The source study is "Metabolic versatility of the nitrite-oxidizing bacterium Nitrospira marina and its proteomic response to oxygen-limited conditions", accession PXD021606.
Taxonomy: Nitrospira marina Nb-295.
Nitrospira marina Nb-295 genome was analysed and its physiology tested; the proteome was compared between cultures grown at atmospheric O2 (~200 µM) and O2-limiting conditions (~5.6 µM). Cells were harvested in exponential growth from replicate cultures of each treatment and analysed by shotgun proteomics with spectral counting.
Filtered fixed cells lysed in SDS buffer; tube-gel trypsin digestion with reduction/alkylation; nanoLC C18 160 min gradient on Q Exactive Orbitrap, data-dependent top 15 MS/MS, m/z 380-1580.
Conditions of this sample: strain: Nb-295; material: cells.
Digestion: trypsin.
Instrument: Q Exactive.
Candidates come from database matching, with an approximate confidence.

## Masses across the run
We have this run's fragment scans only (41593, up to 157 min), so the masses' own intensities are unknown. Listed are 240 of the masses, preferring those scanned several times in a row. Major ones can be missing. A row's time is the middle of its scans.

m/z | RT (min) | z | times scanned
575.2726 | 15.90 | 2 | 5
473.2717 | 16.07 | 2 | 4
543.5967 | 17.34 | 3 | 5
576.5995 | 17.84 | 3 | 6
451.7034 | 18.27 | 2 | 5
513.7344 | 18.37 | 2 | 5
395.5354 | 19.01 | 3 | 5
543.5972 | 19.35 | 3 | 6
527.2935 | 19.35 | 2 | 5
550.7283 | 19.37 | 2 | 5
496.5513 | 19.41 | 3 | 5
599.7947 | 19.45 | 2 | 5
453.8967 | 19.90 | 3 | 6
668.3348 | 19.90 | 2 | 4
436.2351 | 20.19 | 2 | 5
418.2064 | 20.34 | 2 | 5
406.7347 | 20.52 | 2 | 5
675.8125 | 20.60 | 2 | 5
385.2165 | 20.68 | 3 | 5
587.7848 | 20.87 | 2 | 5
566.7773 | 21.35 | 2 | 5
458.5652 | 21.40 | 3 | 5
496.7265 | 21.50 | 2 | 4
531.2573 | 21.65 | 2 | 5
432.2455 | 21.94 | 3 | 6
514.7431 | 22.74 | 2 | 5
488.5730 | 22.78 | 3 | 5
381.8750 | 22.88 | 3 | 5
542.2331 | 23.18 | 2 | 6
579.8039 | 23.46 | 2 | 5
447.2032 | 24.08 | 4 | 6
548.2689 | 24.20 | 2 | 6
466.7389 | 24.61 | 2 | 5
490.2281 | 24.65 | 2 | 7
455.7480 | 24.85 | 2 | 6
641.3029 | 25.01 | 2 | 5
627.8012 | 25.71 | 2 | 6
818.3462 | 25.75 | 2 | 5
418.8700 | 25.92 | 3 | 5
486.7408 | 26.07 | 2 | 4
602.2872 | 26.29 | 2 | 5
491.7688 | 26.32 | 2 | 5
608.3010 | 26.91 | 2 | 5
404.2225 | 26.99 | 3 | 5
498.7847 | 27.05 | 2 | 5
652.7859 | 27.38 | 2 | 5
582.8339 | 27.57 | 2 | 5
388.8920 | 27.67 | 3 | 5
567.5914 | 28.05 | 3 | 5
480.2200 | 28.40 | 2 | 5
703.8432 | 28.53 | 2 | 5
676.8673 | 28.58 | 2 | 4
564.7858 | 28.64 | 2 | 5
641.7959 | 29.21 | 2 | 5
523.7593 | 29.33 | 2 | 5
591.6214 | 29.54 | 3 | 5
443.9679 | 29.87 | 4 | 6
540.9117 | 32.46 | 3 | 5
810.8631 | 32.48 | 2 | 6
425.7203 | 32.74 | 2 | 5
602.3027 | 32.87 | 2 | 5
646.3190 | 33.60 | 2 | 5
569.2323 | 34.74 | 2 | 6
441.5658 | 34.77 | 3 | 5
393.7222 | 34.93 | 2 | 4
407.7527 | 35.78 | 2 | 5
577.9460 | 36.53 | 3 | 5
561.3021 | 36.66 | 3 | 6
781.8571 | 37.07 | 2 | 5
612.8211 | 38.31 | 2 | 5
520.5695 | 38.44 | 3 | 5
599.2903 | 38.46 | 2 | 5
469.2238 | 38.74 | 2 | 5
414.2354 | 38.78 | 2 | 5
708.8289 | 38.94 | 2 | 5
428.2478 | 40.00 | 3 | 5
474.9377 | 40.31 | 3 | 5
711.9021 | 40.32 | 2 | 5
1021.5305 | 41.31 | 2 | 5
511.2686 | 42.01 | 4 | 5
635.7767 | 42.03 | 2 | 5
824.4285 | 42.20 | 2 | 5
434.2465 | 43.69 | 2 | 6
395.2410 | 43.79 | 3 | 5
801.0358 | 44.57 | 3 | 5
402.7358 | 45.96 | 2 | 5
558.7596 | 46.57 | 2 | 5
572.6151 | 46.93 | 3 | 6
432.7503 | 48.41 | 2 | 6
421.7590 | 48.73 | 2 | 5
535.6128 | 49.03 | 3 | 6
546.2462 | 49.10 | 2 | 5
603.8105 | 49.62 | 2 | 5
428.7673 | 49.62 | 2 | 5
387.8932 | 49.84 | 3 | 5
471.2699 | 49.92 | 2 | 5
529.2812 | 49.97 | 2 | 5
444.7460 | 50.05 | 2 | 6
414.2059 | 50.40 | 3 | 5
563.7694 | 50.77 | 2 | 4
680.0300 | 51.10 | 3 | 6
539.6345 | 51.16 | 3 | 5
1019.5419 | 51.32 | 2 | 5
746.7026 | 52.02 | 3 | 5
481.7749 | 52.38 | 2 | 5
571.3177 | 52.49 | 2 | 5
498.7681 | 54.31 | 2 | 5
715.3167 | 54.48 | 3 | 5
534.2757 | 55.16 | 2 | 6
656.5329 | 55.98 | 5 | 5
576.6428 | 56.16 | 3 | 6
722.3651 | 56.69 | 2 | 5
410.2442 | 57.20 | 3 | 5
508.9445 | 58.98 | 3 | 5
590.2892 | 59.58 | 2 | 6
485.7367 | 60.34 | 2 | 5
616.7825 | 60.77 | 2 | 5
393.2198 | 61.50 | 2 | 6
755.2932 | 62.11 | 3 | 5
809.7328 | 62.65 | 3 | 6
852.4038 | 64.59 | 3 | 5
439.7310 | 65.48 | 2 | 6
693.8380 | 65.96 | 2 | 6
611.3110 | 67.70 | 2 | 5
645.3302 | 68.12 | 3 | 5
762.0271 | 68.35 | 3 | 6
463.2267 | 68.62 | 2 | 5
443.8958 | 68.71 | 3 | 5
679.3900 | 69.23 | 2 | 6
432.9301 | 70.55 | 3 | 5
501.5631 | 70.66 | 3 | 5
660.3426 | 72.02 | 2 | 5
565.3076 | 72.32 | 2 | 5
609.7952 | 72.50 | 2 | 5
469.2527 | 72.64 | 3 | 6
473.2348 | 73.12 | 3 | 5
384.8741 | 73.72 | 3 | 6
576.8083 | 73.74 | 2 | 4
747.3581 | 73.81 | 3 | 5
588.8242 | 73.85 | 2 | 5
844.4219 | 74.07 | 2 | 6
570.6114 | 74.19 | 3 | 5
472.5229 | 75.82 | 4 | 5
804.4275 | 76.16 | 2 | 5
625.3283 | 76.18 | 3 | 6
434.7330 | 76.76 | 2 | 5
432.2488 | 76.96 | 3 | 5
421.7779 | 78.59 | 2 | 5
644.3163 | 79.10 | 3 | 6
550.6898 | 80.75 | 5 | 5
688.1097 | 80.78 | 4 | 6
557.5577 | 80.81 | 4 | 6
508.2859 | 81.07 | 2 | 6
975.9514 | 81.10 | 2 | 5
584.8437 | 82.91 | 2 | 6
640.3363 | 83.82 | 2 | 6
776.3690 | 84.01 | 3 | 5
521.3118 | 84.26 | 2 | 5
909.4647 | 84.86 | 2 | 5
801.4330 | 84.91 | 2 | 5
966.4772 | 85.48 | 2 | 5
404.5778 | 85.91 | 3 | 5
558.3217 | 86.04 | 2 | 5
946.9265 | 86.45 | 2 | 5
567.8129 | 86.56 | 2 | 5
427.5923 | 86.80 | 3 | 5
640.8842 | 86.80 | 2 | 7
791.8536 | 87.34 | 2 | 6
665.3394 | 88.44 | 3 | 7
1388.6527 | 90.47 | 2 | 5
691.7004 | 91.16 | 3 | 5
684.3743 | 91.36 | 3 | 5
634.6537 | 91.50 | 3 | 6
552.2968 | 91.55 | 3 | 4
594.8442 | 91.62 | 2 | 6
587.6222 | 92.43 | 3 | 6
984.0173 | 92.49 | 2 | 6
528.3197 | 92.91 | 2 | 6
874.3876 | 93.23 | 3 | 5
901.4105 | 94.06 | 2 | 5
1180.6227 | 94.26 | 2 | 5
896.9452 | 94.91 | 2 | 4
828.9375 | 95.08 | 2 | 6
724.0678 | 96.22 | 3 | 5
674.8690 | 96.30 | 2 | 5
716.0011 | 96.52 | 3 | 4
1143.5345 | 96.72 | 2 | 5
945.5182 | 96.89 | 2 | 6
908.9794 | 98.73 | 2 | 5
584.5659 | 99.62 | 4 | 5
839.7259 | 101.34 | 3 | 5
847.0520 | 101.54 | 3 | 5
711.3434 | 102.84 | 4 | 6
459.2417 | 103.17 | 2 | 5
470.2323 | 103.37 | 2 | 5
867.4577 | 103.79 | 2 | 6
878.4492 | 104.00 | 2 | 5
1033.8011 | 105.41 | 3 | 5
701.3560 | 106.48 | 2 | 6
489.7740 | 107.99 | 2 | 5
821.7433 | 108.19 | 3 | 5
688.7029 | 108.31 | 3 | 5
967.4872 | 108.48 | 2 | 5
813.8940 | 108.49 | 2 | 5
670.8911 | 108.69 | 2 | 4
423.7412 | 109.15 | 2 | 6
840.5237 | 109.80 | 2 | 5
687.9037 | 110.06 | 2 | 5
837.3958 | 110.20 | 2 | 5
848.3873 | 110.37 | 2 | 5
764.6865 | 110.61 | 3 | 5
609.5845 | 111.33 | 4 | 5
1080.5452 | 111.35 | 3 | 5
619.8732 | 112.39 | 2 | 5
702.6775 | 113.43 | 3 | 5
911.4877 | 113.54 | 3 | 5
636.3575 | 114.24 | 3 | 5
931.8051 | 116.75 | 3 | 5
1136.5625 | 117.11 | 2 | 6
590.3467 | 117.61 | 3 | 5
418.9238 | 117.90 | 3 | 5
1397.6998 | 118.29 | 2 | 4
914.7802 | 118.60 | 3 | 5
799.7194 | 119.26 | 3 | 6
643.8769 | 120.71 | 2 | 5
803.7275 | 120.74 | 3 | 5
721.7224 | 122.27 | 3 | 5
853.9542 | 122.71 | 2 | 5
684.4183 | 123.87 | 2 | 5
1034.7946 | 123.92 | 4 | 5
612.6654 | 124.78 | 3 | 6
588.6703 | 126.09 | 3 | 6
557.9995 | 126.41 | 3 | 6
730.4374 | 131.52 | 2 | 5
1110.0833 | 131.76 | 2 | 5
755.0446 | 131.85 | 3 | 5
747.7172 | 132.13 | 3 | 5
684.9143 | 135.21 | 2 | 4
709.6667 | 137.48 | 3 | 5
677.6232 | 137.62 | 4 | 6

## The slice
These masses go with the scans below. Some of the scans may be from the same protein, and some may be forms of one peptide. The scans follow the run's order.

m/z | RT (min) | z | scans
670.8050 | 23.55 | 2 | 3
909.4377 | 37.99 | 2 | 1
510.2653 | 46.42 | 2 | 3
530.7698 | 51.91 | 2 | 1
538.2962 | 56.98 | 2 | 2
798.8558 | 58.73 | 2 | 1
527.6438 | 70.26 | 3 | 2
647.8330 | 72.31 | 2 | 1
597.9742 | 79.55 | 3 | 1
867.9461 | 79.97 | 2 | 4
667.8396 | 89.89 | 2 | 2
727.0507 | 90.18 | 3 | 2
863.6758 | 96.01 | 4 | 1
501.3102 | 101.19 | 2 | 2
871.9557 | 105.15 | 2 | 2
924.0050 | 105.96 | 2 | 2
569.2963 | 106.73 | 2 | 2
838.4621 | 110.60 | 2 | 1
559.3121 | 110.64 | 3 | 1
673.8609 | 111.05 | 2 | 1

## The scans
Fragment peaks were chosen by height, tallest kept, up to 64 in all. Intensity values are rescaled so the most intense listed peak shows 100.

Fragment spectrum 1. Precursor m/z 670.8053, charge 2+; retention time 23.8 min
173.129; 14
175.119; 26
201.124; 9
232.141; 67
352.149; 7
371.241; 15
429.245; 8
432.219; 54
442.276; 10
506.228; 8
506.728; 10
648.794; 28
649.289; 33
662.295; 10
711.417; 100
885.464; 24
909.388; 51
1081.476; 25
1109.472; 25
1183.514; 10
Best match: TVEVQNTDAEGR, carrying a sodium ion in place of a proton (+21.982 Da) at an undetermined site
Confidence: uncertain
Other candidates: none
From: Probable cytosol aminopeptidase (pepA, A0A0K2G6Y2, Nitrospira moscoviensis), if the peptide is right
Annotated peaks: 175.119 y1; 232.141 y2; 432.219 y4; 201.124 b2; 352.149 b3; 909.388 b8; 1109.472 b10; 173.129 a2; 1081.476 a10; 662.295 p-NH3^2

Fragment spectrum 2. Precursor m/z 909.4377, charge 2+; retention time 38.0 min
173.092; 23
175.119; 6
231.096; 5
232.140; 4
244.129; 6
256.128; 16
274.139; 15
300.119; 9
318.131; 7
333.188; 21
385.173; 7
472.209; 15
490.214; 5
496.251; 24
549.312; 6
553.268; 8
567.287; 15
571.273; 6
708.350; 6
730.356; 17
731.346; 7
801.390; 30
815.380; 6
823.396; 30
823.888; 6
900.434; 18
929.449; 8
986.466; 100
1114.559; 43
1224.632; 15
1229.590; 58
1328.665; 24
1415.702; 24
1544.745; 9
Best match: no peptide assigned

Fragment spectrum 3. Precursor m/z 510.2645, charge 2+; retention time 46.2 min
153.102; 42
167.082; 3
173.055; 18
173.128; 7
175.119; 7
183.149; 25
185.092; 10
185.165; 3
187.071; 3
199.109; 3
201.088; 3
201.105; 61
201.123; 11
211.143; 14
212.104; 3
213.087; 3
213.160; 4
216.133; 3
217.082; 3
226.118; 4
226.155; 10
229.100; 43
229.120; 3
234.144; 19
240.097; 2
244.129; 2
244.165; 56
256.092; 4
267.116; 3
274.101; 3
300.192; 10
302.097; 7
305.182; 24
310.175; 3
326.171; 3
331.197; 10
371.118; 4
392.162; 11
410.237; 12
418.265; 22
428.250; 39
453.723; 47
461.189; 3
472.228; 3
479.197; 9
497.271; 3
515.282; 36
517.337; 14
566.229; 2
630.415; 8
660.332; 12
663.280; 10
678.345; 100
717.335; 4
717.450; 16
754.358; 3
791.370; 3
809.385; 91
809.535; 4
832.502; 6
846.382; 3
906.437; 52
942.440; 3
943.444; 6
Best match: IPMYSPSPK
Confidence: secure
Other candidates: none
From: Glutamine synthetase (glnA, A0ABM8R7N7, Nitrospira defluvii)
Annotated peaks: 244.165 y2; 331.197 y3; 428.250 y4; 515.282 y5; 678.345 y6; 809.385 y7; 906.437 y8; 453.723 y8^2; 211.143 b2; 226.155 y2-H2O; 410.237 y4-H2O; 497.271 y5-H2O; 660.332 y6-H2O; 791.370 y7-H2O; 183.149 a2; 167.082 int SP-H2O; 185.092 int SP; 201.105 int PM-CO; 229.100 int PM; 392.162 int PMY; 479.197 int PMYS; 663.280 int PMYSPS

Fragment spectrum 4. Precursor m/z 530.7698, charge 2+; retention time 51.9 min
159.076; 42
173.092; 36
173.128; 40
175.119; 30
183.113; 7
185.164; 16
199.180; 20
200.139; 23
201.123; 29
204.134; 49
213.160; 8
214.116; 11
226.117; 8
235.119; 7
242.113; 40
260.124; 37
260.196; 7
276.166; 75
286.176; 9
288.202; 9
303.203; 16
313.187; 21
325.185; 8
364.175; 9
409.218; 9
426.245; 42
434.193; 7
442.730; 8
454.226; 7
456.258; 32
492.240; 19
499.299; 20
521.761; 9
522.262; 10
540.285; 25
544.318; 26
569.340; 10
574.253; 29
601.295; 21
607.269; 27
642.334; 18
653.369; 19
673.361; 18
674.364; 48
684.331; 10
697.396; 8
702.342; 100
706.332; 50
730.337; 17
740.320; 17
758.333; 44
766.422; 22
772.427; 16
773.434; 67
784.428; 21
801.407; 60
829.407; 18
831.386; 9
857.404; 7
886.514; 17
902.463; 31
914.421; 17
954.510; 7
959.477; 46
Best match: TGTVTFEVGK plus a sodium ion in place of a proton (+21.982 Da), site not determined
Confidence: probable
Other candidates: none
From: Large ribosomal subunit protein uL1 (rplA, A0A0K2G9K8, Nitrospira moscoviensis)
Annotated peaks: 204.134 y2; 303.203 y3; 454.226 y4; 601.295 y5; 702.342 y6; 801.407 y7; 902.463 y8; 959.477 y9; 159.076 b2; 260.124 b3; 758.333 b7; 857.404 b8; 914.421 b9; 286.176 y3-NH3; 684.331 y6-H2O; 442.730 y8-H2O^2; 242.113 b3-H2O; 740.320 b7-H2O; 730.337 a7; 829.407 a8; 521.761 p-H2O^2; 522.262 p-H2O^2 isotope

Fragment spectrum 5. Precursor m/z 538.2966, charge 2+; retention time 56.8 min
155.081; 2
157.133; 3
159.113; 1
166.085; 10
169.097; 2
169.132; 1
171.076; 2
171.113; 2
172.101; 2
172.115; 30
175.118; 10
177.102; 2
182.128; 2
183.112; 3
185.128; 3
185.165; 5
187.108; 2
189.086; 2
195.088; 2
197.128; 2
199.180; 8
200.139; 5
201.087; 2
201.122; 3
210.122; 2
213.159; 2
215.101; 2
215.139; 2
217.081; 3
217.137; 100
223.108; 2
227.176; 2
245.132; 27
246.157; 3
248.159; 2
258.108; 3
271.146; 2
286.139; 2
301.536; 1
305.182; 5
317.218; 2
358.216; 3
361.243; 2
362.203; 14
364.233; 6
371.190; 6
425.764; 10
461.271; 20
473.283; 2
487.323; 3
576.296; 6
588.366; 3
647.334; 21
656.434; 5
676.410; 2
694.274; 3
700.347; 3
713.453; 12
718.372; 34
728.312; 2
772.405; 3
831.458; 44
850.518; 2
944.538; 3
Best match: MILAGDIGGTK
Confidence: secure
Other candidates: none
From: Glucokinase (glk, A0A0K2G7X1, Nitrospira moscoviensis)
Annotated peaks: 248.159 y2; 305.182 y3; 362.203 y4; 647.334 y7; 718.372 y8; 831.458 y9; 944.538 y10; 245.132 b2; 358.216 b3; 217.137 a2; 157.133 int LA-CO; 171.113 int IG; 185.128 int LA; 199.180 int IL-CO; 227.176 int IL; 286.139 int GDI

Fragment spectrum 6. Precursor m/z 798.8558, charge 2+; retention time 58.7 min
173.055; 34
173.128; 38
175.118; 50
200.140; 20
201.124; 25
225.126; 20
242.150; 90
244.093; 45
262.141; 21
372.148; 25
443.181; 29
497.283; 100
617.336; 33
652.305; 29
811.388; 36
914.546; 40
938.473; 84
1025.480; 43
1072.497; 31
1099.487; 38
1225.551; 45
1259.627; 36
Best match: DGAQAEDVSFSVEDK
Confidence: secure
Other candidates: none
From: Citramalate synthase (NIDE4110, D8P8E7, Nitrospira defluvii)
Annotated peaks: 262.141 y2; 811.388 y7; 1025.480 y9; 1225.551 y11; 173.055 b2; 244.093 b3; 372.148 b4; 443.181 b5

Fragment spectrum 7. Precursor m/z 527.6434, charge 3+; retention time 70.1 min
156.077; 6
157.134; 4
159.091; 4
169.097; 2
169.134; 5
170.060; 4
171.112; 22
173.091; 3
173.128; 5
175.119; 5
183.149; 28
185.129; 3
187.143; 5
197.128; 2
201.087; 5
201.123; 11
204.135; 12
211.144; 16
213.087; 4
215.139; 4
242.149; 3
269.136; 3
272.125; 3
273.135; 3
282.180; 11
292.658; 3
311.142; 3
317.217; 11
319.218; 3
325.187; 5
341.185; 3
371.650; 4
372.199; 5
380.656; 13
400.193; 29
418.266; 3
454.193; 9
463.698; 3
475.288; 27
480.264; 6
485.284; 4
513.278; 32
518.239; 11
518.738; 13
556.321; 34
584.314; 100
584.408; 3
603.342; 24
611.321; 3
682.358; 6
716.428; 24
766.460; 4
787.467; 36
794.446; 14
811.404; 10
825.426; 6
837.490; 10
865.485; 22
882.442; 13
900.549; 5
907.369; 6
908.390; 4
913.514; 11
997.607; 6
Best match: unidentified

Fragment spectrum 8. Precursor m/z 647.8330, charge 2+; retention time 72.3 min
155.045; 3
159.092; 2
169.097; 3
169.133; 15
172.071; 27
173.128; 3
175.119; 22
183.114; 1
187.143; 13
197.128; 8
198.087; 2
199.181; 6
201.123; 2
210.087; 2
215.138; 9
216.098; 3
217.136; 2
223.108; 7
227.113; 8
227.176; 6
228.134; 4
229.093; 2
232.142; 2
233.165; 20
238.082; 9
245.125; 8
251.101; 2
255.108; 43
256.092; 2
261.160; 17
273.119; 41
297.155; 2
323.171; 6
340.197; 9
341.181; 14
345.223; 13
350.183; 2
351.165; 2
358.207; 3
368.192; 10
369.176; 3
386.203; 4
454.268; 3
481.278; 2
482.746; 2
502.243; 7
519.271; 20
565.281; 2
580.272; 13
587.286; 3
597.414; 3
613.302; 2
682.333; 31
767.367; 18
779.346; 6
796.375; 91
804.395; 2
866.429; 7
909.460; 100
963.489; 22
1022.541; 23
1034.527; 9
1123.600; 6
Best match: GNTLLNYC(cam)GIR(me)
Confidence: outside chance
Other candidates: none
From: Methyltransferase family protein (NITMOv2_3406, A0A0K2GFR1, Nitrospira moscoviensis), if the peptide is right
Annotated peaks: 519.271 y4; 682.333 y5; 796.375 y6; 909.460 y7; 1022.541 y8; 1123.600 y9; 172.071 b2; 273.119 b3; 386.203 b4; 502.243 y4-NH3; 779.346 y6-NH3; 155.045 b2-NH3; 255.108 b3-H2O; 256.092 b3-NH3; 368.192 b4-H2O; 369.176 b4-NH3; 481.278 b5-H2O; 245.125 a3; 358.207 a4; 187.143 int TL-CO; 197.128 int TL-H2O; 198.087 int NT-H2O; 199.181 int LL-CO; 215.138 int TL; 216.098 int NT; 227.176 int LL; 228.134 int LN

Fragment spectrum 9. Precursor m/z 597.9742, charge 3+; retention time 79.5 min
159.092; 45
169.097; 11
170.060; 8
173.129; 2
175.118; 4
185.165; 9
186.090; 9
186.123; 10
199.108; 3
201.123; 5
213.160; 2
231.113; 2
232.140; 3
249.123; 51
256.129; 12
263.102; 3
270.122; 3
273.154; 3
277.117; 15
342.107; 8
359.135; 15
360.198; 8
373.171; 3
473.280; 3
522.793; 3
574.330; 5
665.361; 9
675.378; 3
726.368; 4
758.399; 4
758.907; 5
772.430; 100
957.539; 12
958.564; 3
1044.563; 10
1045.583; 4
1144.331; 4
Best match: FEWGDLSK(cam)PTTLQGR
Confidence: probable
Other candidates: none
From: Uncharacterized protein (NSPZN2_11494, A0ABN7KWG7, Nitrospira defluvii)
Annotated peaks: 175.118 y1; 232.140 y2; 360.198 y3; 473.280 y4; 574.330 y5; 675.378 y6; 772.430 y7; 957.539 y8; 1044.563 y9; 522.793 y9^2; 665.361 y12^2; 758.399 y13^2; 277.117 b2; 249.123 a2; 173.129 int LS-CO; 199.108 int PT; 201.123 int LS; 273.154 int SK(cam); 359.135 int WGD; 373.171 int GDLS; 159.092 imm W; 758.907 y13^2 isotope

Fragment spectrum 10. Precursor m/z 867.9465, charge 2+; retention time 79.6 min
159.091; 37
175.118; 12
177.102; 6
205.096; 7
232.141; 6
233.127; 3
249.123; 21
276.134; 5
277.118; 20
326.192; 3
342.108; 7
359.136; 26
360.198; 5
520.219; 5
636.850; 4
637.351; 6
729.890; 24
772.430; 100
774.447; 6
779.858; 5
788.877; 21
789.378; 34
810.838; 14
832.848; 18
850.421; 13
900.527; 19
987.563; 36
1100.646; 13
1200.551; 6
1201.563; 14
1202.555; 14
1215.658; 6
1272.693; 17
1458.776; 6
Against scan 9, this peptide measures about 57.02 Da lighter. The peaks in common include that scan's b2, y1, y2, y3 and y7. Moved by the same mass, divided by the ion's charge: scan 9's y8 to 900.527, y9 to 987.563, y12^2 to 636.850, y13^2 to 729.890.
Best match: FEWGDLSKPTTLQGR
Confidence: secure
Other candidates: none
From: Uncharacterized protein (NSPZN2_11494, A0ABN7KWG7, Nitrospira defluvii)
Annotated peaks: 175.118 y1; 232.141 y2; 360.198 y3; 772.430 y7; 900.527 y8; 987.563 y9; 1100.646 y10; 1215.658 y11; 1272.693 y12; 636.850 y12^2; 1458.776 y13; 729.890 y13^2; 277.118 b2; 520.219 b4; 249.123 a2; 359.136 int WGD; 159.091 imm W; 637.351 y12^2 isotope

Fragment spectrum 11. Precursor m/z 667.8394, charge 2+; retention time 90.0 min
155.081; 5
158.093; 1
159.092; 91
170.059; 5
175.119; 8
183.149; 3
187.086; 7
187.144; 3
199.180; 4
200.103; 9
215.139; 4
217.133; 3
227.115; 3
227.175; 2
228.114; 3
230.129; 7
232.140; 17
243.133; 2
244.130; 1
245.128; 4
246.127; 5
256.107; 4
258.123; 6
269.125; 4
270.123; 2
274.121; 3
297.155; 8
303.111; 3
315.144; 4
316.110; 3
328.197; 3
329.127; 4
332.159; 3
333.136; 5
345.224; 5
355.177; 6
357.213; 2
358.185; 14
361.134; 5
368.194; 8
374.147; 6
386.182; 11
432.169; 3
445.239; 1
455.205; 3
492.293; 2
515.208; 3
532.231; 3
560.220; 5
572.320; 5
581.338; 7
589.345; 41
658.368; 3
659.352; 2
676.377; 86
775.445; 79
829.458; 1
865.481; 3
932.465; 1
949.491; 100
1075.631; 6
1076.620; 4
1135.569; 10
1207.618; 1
Best match: AGAWC(pam)VSPFIGR
Confidence: probable
Other candidates: none
From: Probable transaldolase (tal, A0A0K2G788, Nitrospira moscoviensis)
Annotated peaks: 175.119 y1; 232.140 y2; 345.224 y3; 492.293 y4; 589.345 y5; 676.377 y6; 775.445 y7; 949.491 y8; 1135.569 y9; 200.103 b3; 386.182 b4; 158.093 y1-NH3; 328.197 y3-NH3; 572.320 y5-NH3; 658.368 y6-H2O; 659.352 y6-NH3; 932.465 y8-NH3; 358.185 a4; 217.133 int PF-CO; 230.129 int AW-CO; 245.128 int PF; 246.127 int C(pam)V-CO; 258.123 int AW; 274.121 int C(pam)V; 315.144 int GAW; 332.159 int SPF; 333.136 int WC(pam)-CO; 361.134 int WC(pam); 432.169 int AWC(pam); 159.092 imm W

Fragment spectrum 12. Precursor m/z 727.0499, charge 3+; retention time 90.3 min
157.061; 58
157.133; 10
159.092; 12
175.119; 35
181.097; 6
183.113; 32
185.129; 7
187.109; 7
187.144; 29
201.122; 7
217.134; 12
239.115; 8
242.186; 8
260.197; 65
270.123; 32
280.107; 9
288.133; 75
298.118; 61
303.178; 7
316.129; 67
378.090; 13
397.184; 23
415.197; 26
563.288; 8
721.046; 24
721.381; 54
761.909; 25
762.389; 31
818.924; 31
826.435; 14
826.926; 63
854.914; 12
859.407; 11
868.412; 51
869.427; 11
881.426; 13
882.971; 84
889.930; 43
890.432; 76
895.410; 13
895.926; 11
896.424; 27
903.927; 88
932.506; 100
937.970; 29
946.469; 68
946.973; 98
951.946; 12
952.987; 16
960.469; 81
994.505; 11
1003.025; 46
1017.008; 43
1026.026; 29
Best match: EWVLENQANRPVYNALLK plus a sodium ion in place of a proton (+21.982 Da), site not determined
Confidence: uncertain
Other candidates: none
From: Ketol-acid reductoisomerase (NADP(+)) (ilvC, D8PC02, Nitrospira defluvii), if the peptide is right
Annotated peaks: 260.197 y2; 187.144 y3^2; 826.435 y14^2; 882.971 y15^2; 932.506 y16^2; 316.129 b2; 415.197 b3; 868.412 b14^2; 903.927 b15^2; 960.469 b16^2; 1017.008 b17^2; 242.186 y2-H2O; 298.118 b2-H2O; 397.184 b3-H2O; 859.407 b14-H2O^2; 895.410 b15-NH3^2; 288.133 a2; 721.046 p-H2O^3; 157.133 int AL-CO; 185.129 int AL; 159.092 imm W; 721.381 p-H2O^3 isotope

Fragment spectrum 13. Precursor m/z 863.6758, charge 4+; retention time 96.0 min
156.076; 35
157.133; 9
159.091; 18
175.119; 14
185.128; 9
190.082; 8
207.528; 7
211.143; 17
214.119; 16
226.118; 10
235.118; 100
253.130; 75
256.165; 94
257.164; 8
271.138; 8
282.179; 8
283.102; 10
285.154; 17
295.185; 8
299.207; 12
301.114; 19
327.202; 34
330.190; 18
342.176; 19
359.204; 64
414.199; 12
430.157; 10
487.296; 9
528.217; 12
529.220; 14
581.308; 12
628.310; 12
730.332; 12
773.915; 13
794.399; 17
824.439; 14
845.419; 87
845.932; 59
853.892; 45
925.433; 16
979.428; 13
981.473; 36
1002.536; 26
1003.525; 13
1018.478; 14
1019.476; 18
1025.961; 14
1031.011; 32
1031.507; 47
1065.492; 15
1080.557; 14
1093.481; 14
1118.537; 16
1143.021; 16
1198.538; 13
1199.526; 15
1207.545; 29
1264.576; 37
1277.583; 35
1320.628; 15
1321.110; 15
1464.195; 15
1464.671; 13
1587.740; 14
Best match: AAIAAGADGLLIEVHSNPEC(cam)ALC(cam)DGEESIRPSK as its M+1 isotope
Confidence: probable
Other candidates: none
From: Phospho-2-dehydro-3-deoxyheptonate aldolase (aroF, A0ABM8QLP9, Nitrospira defluvii)
Annotated peaks: 487.296 y4; 1002.536 y9; 1277.583 y11; 1093.481 y19^2; 1143.021 y20^2; 1207.545 y21^2; 1320.628 y23^2; 1018.478 y28^3; 256.165 b3; 327.202 b4; 1031.011 b21^2; 1198.538 y21-H2O^2; 299.207 a4; 301.114 int GADG; 1031.507 b21^2 isotope

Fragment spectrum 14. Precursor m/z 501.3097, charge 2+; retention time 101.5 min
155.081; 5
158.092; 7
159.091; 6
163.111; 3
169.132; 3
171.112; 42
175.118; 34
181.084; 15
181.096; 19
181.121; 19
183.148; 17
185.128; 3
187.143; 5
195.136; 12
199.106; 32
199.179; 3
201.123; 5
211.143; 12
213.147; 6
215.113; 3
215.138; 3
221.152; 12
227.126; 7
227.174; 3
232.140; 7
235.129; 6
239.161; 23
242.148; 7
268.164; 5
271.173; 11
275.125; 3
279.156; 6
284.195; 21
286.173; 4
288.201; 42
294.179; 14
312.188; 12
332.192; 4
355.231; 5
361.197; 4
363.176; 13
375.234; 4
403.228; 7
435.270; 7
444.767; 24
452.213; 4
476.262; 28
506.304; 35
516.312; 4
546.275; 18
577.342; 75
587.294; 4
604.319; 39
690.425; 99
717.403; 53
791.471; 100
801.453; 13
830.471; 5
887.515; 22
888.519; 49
Best match: LAVLQLMGR as its M+1 isotope
Confidence: probable
Other candidates: none
From: Metallophosphoesterase (NITMOv2_4169, A0A0K2GI66, Nitrospira moscoviensis)
Annotated peaks: 175.118 y1; 232.140 y2; 363.176 y3; 476.262 y4; 604.319 y5; 717.403 y6; 887.515 y8; 185.128 b2; 284.195 b3; 158.092 y1-NH3; 215.113 y2-NH3; 587.294 y5-NH3; 355.231 int LQL; 888.519 y8 isotope

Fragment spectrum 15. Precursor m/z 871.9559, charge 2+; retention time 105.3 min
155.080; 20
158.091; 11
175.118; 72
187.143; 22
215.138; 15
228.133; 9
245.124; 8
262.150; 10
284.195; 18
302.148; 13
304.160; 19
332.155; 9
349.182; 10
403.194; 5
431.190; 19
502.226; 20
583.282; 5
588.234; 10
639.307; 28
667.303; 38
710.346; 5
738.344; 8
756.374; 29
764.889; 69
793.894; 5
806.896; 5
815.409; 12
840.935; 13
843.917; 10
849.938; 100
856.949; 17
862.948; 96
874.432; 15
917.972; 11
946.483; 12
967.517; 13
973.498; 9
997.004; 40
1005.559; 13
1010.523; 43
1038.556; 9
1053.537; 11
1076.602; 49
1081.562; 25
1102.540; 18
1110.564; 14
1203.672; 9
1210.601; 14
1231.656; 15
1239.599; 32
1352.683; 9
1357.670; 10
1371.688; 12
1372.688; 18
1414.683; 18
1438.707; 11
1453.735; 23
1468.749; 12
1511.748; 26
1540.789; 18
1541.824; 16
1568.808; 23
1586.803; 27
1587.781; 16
Best match: LTPGFEAPVLLAYSSR with a sodium ion in place of a proton (+21.982 Da) (unlocalised)
Confidence: probable
Other candidates: none
From: Glutamine synthetase (glnA, A0ABM8R7N7, Nitrospira defluvii)
Annotated peaks: 175.118 y1; 262.150 y2; 349.182 y3; 583.282 y5; 1005.559 y9; 1076.602 y10; 764.889 y14^2; 815.409 y15^2; 215.138 b2; 667.303 b6; 738.344 b7; 1231.656 b12; 1568.808 b15; 158.091 y1-NH3; 245.124 y2-NH3; 332.155 y3-NH3; 1210.601 y11-NH3; 1357.670 y12-NH3; 1414.683 y13-NH3; 1511.748 y14-NH3; 756.374 y14-NH3^2; 806.896 y15-NH3^2; 187.143 a2; 284.195 a3; 639.307 a6; 710.346 a7; 1203.672 a12; 1540.789 a15; 862.948 p-H2O^2; 155.080 int PG; 302.148 int PGF; 403.194 int TPGF

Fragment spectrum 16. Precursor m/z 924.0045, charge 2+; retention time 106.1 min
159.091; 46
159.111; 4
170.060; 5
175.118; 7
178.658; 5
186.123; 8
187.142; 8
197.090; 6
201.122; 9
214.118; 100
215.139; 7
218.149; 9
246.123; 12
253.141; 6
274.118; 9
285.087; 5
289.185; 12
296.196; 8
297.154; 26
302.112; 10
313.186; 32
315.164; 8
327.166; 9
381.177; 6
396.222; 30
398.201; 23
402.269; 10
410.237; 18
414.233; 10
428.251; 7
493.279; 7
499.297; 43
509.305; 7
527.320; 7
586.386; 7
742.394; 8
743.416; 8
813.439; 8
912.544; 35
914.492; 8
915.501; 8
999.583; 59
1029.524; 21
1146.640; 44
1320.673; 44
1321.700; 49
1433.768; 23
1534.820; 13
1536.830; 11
Best match: VNVTLC(pam)FSPTQALLAAK
Confidence: probable
Other candidates: none
From: Probable transaldolase (tal, A0A0K2G788, Nitrospira moscoviensis)
Annotated peaks: 218.149 y2; 289.185 y3; 402.269 y4; 586.386 y6; 912.544 y9; 999.583 y10; 1146.640 y11; 1320.673 y12; 1433.768 y13; 1534.820 y14; 214.118 b2; 313.186 b3; 414.233 b4; 527.320 b5; 201.122 y2-NH3; 197.090 b2-NH3; 396.222 b4-H2O; 509.305 b5-H2O; 186.123 a2; 915.501 p-NH3^2; 187.142 int TL-CO; 215.139 int TL; 297.154 int NVT-H2O; 315.164 int NVT; 327.166 int PTQ; 398.201 int PTQA

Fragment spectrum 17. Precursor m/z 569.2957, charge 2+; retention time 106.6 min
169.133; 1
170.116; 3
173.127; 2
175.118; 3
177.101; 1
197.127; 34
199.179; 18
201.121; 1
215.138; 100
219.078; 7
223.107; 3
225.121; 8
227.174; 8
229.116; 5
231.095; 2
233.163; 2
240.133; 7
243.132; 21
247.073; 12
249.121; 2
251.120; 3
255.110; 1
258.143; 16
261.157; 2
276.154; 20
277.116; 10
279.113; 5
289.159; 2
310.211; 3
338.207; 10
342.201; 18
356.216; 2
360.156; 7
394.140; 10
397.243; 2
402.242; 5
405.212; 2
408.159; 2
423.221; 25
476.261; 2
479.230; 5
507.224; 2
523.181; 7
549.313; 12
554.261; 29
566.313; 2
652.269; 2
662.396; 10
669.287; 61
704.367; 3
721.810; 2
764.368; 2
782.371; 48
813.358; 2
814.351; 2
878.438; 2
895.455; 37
Best match: EILLDMFEK
Confidence: probable
Other candidates: none
From: NADH-quinone oxidoreductase subunit C/D 2 (nuoC, A0ABM8QJG4, Nitrospira defluvii)
Annotated peaks: 276.154 y2; 423.221 y3; 554.261 y4; 669.287 y5; 782.371 y6; 895.455 y7; 243.132 b2; 356.216 b3; 258.143 y2-H2O; 405.212 y3-H2O; 764.368 y6-H2O; 225.121 b2-H2O; 338.207 b3-H2O; 566.313 b5-H2O; 215.138 a2; 199.179 int IL-CO; 201.121 int LD-CO; 219.078 int DM-CO; 227.174 int IL; 229.116 int LD; 247.073 int DM; 249.121 int FE-CO; 251.120 int MF-CO; 277.116 int FE; 279.113 int MF; 342.201 int LLD; 360.156 int LDM; 394.140 int DMF; 408.159 int MFE; 507.224 int LDMF; 523.181 int DMFE

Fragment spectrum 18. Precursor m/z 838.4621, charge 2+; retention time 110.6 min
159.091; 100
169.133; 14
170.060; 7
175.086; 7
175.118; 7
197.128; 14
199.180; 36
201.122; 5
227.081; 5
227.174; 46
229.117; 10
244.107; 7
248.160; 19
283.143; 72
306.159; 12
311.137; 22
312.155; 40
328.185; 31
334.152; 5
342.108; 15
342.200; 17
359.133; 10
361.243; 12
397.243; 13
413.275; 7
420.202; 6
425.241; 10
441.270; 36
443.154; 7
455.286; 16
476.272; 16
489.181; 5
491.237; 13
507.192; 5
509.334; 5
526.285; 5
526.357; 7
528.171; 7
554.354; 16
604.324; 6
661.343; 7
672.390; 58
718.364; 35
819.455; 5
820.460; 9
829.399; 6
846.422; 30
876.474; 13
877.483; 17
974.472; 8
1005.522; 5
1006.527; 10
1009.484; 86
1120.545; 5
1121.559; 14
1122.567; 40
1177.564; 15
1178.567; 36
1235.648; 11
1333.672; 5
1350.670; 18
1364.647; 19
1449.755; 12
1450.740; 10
Best match: LIVDLIYQGGIANMR
Confidence: secure
Other candidates: none
From: Ketol-acid reductoisomerase (NADP(+)) (ilvC, D8PC02, Nitrospira defluvii)
Annotated peaks: 175.118 y1; 306.159 y2; 420.202 y3; 491.237 y4; 604.324 y5; 661.343 y6; 718.364 y7; 846.422 y8; 1009.484 y9; 1122.567 y10; 1235.648 y11; 1350.670 y12; 1449.755 y13; 227.174 b2; 441.270 b4; 554.354 b5; 829.399 y8-NH3; 199.180 a2; 413.275 a4; 526.357 a5; 328.185 int IVD; 342.200 int DLI

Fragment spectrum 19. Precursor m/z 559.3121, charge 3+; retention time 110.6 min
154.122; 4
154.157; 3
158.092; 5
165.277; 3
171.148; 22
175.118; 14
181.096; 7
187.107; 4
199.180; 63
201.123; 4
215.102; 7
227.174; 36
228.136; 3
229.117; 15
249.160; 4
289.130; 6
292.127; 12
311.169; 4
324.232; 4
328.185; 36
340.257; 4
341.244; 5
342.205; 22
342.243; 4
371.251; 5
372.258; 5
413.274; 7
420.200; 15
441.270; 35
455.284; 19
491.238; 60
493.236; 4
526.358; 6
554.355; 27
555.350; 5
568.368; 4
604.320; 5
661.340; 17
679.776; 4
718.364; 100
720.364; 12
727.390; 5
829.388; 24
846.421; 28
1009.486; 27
The same neutral mass as scan 18, at another charge and at about the same time. Shared peaks include that scan's y1, y3, y4, y5, y6, y7, y8 and y9.
Best match: LIVDLIYQGGIANMR
Confidence: secure
Other candidates: none
From: Ketol-acid reductoisomerase (NADP(+)) (ilvC, D8PC02, Nitrospira defluvii)
Annotated peaks: 175.118 y1; 420.200 y3; 491.238 y4; 604.320 y5; 661.340 y6; 718.364 y7; 846.421 y8; 1009.486 y9; 227.174 b2; 441.270 b4; 554.355 b5; 158.092 y1-NH3; 289.130 y2-NH3; 829.388 y8-NH3; 199.180 a2; 413.274 a4; 526.358 a5; 187.107 int VD-CO; 201.123 int DL-CO; 215.102 int VD; 228.136 int GGI; 229.117 int DL; 292.127 int YQ; 328.185 int IVD

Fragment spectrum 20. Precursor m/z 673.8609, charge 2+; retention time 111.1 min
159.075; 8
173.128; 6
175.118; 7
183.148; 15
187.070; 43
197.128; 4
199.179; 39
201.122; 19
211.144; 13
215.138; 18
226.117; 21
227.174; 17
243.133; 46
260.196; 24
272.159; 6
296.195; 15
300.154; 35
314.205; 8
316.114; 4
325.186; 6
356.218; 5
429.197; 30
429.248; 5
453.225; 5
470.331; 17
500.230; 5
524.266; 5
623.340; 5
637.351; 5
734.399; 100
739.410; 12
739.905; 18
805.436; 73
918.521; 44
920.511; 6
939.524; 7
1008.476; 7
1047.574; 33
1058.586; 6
Best match: unknown

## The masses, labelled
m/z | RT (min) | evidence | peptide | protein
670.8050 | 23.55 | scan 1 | TVEVQNTDAEGR + a sodium ion in place of a proton (+21.982 Da) (site open) (only a guess) | pepA, if the peptide is right
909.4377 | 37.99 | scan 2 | no label | -
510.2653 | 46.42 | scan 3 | IPMYSPSPK | glnA
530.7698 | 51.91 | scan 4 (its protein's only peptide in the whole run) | TGTVTFEVGK and a sodium ion in place of a proton (+21.982 Da), position not fixed by the fragments | rplA (rests on one peptide)
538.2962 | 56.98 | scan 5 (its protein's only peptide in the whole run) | MILAGDIGGTK | glk (rests on one peptide)
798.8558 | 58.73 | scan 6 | DGAQAEDVSFSVEDK | Citramalate synthase (D8P8E7)
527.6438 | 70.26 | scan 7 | no label | -
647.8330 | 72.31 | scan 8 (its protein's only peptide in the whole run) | GNTLLNYC(cam)GIR(me) (only a guess) | Methyltransferase family protein (A0A0K2GFR1), if the peptide is right (rests on one peptide)
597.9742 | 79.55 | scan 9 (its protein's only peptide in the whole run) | FEWGDLSK(cam)PTTLQGR | Uncharacterized protein (A0ABN7KWG7) (rests on one peptide)
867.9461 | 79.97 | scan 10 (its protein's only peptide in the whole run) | FEWGDLSKPTTLQGR | Uncharacterized protein (A0ABN7KWG7) (rests on one peptide)
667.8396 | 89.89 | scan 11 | AGAWC(pam)VSPFIGR | tal
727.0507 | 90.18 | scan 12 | EWVLENQANRPVYNALLK with a sodium ion in place of a proton (+21.982 Da) (unlocalised) (only a guess) | ilvC, if the peptide is right
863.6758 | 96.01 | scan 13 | AAIAAGADGLLIEVHSNPEC(cam)ALC(cam)DGEESIRPSK as its M+1 isotope | aroF
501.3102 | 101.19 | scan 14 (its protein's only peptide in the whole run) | LAVLQLMGR as its M+1 isotope | Metallophosphoesterase (A0A0K2GI66) (rests on one peptide)
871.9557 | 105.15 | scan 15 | LTPGFEAPVLLAYSSR + a sodium ion in place of a proton (+21.982 Da) (site open) | glnA
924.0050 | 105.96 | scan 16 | VNVTLC(pam)FSPTQALLAAK | tal
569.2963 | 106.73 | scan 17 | EILLDMFEK | nuoC
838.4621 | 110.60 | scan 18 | LIVDLIYQGGIANMR | ilvC
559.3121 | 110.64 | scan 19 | LIVDLIYQGGIANMR | ilvC
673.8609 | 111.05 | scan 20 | no label | -

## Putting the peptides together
- Scans 3 and 15: 2 peptides of Glutamine synthetase (glnA, A0ABM8R7N7, Nitrospira defluvii). These scans cover residues 321-336 and 344-352 of its 469 residues.
- Scans 11 and 16: 2 peptides of Probable transaldolase (tal, A0A0K2G788, Nitrospira moscoviensis). These scans cover residues 104-132 of its 215 residues.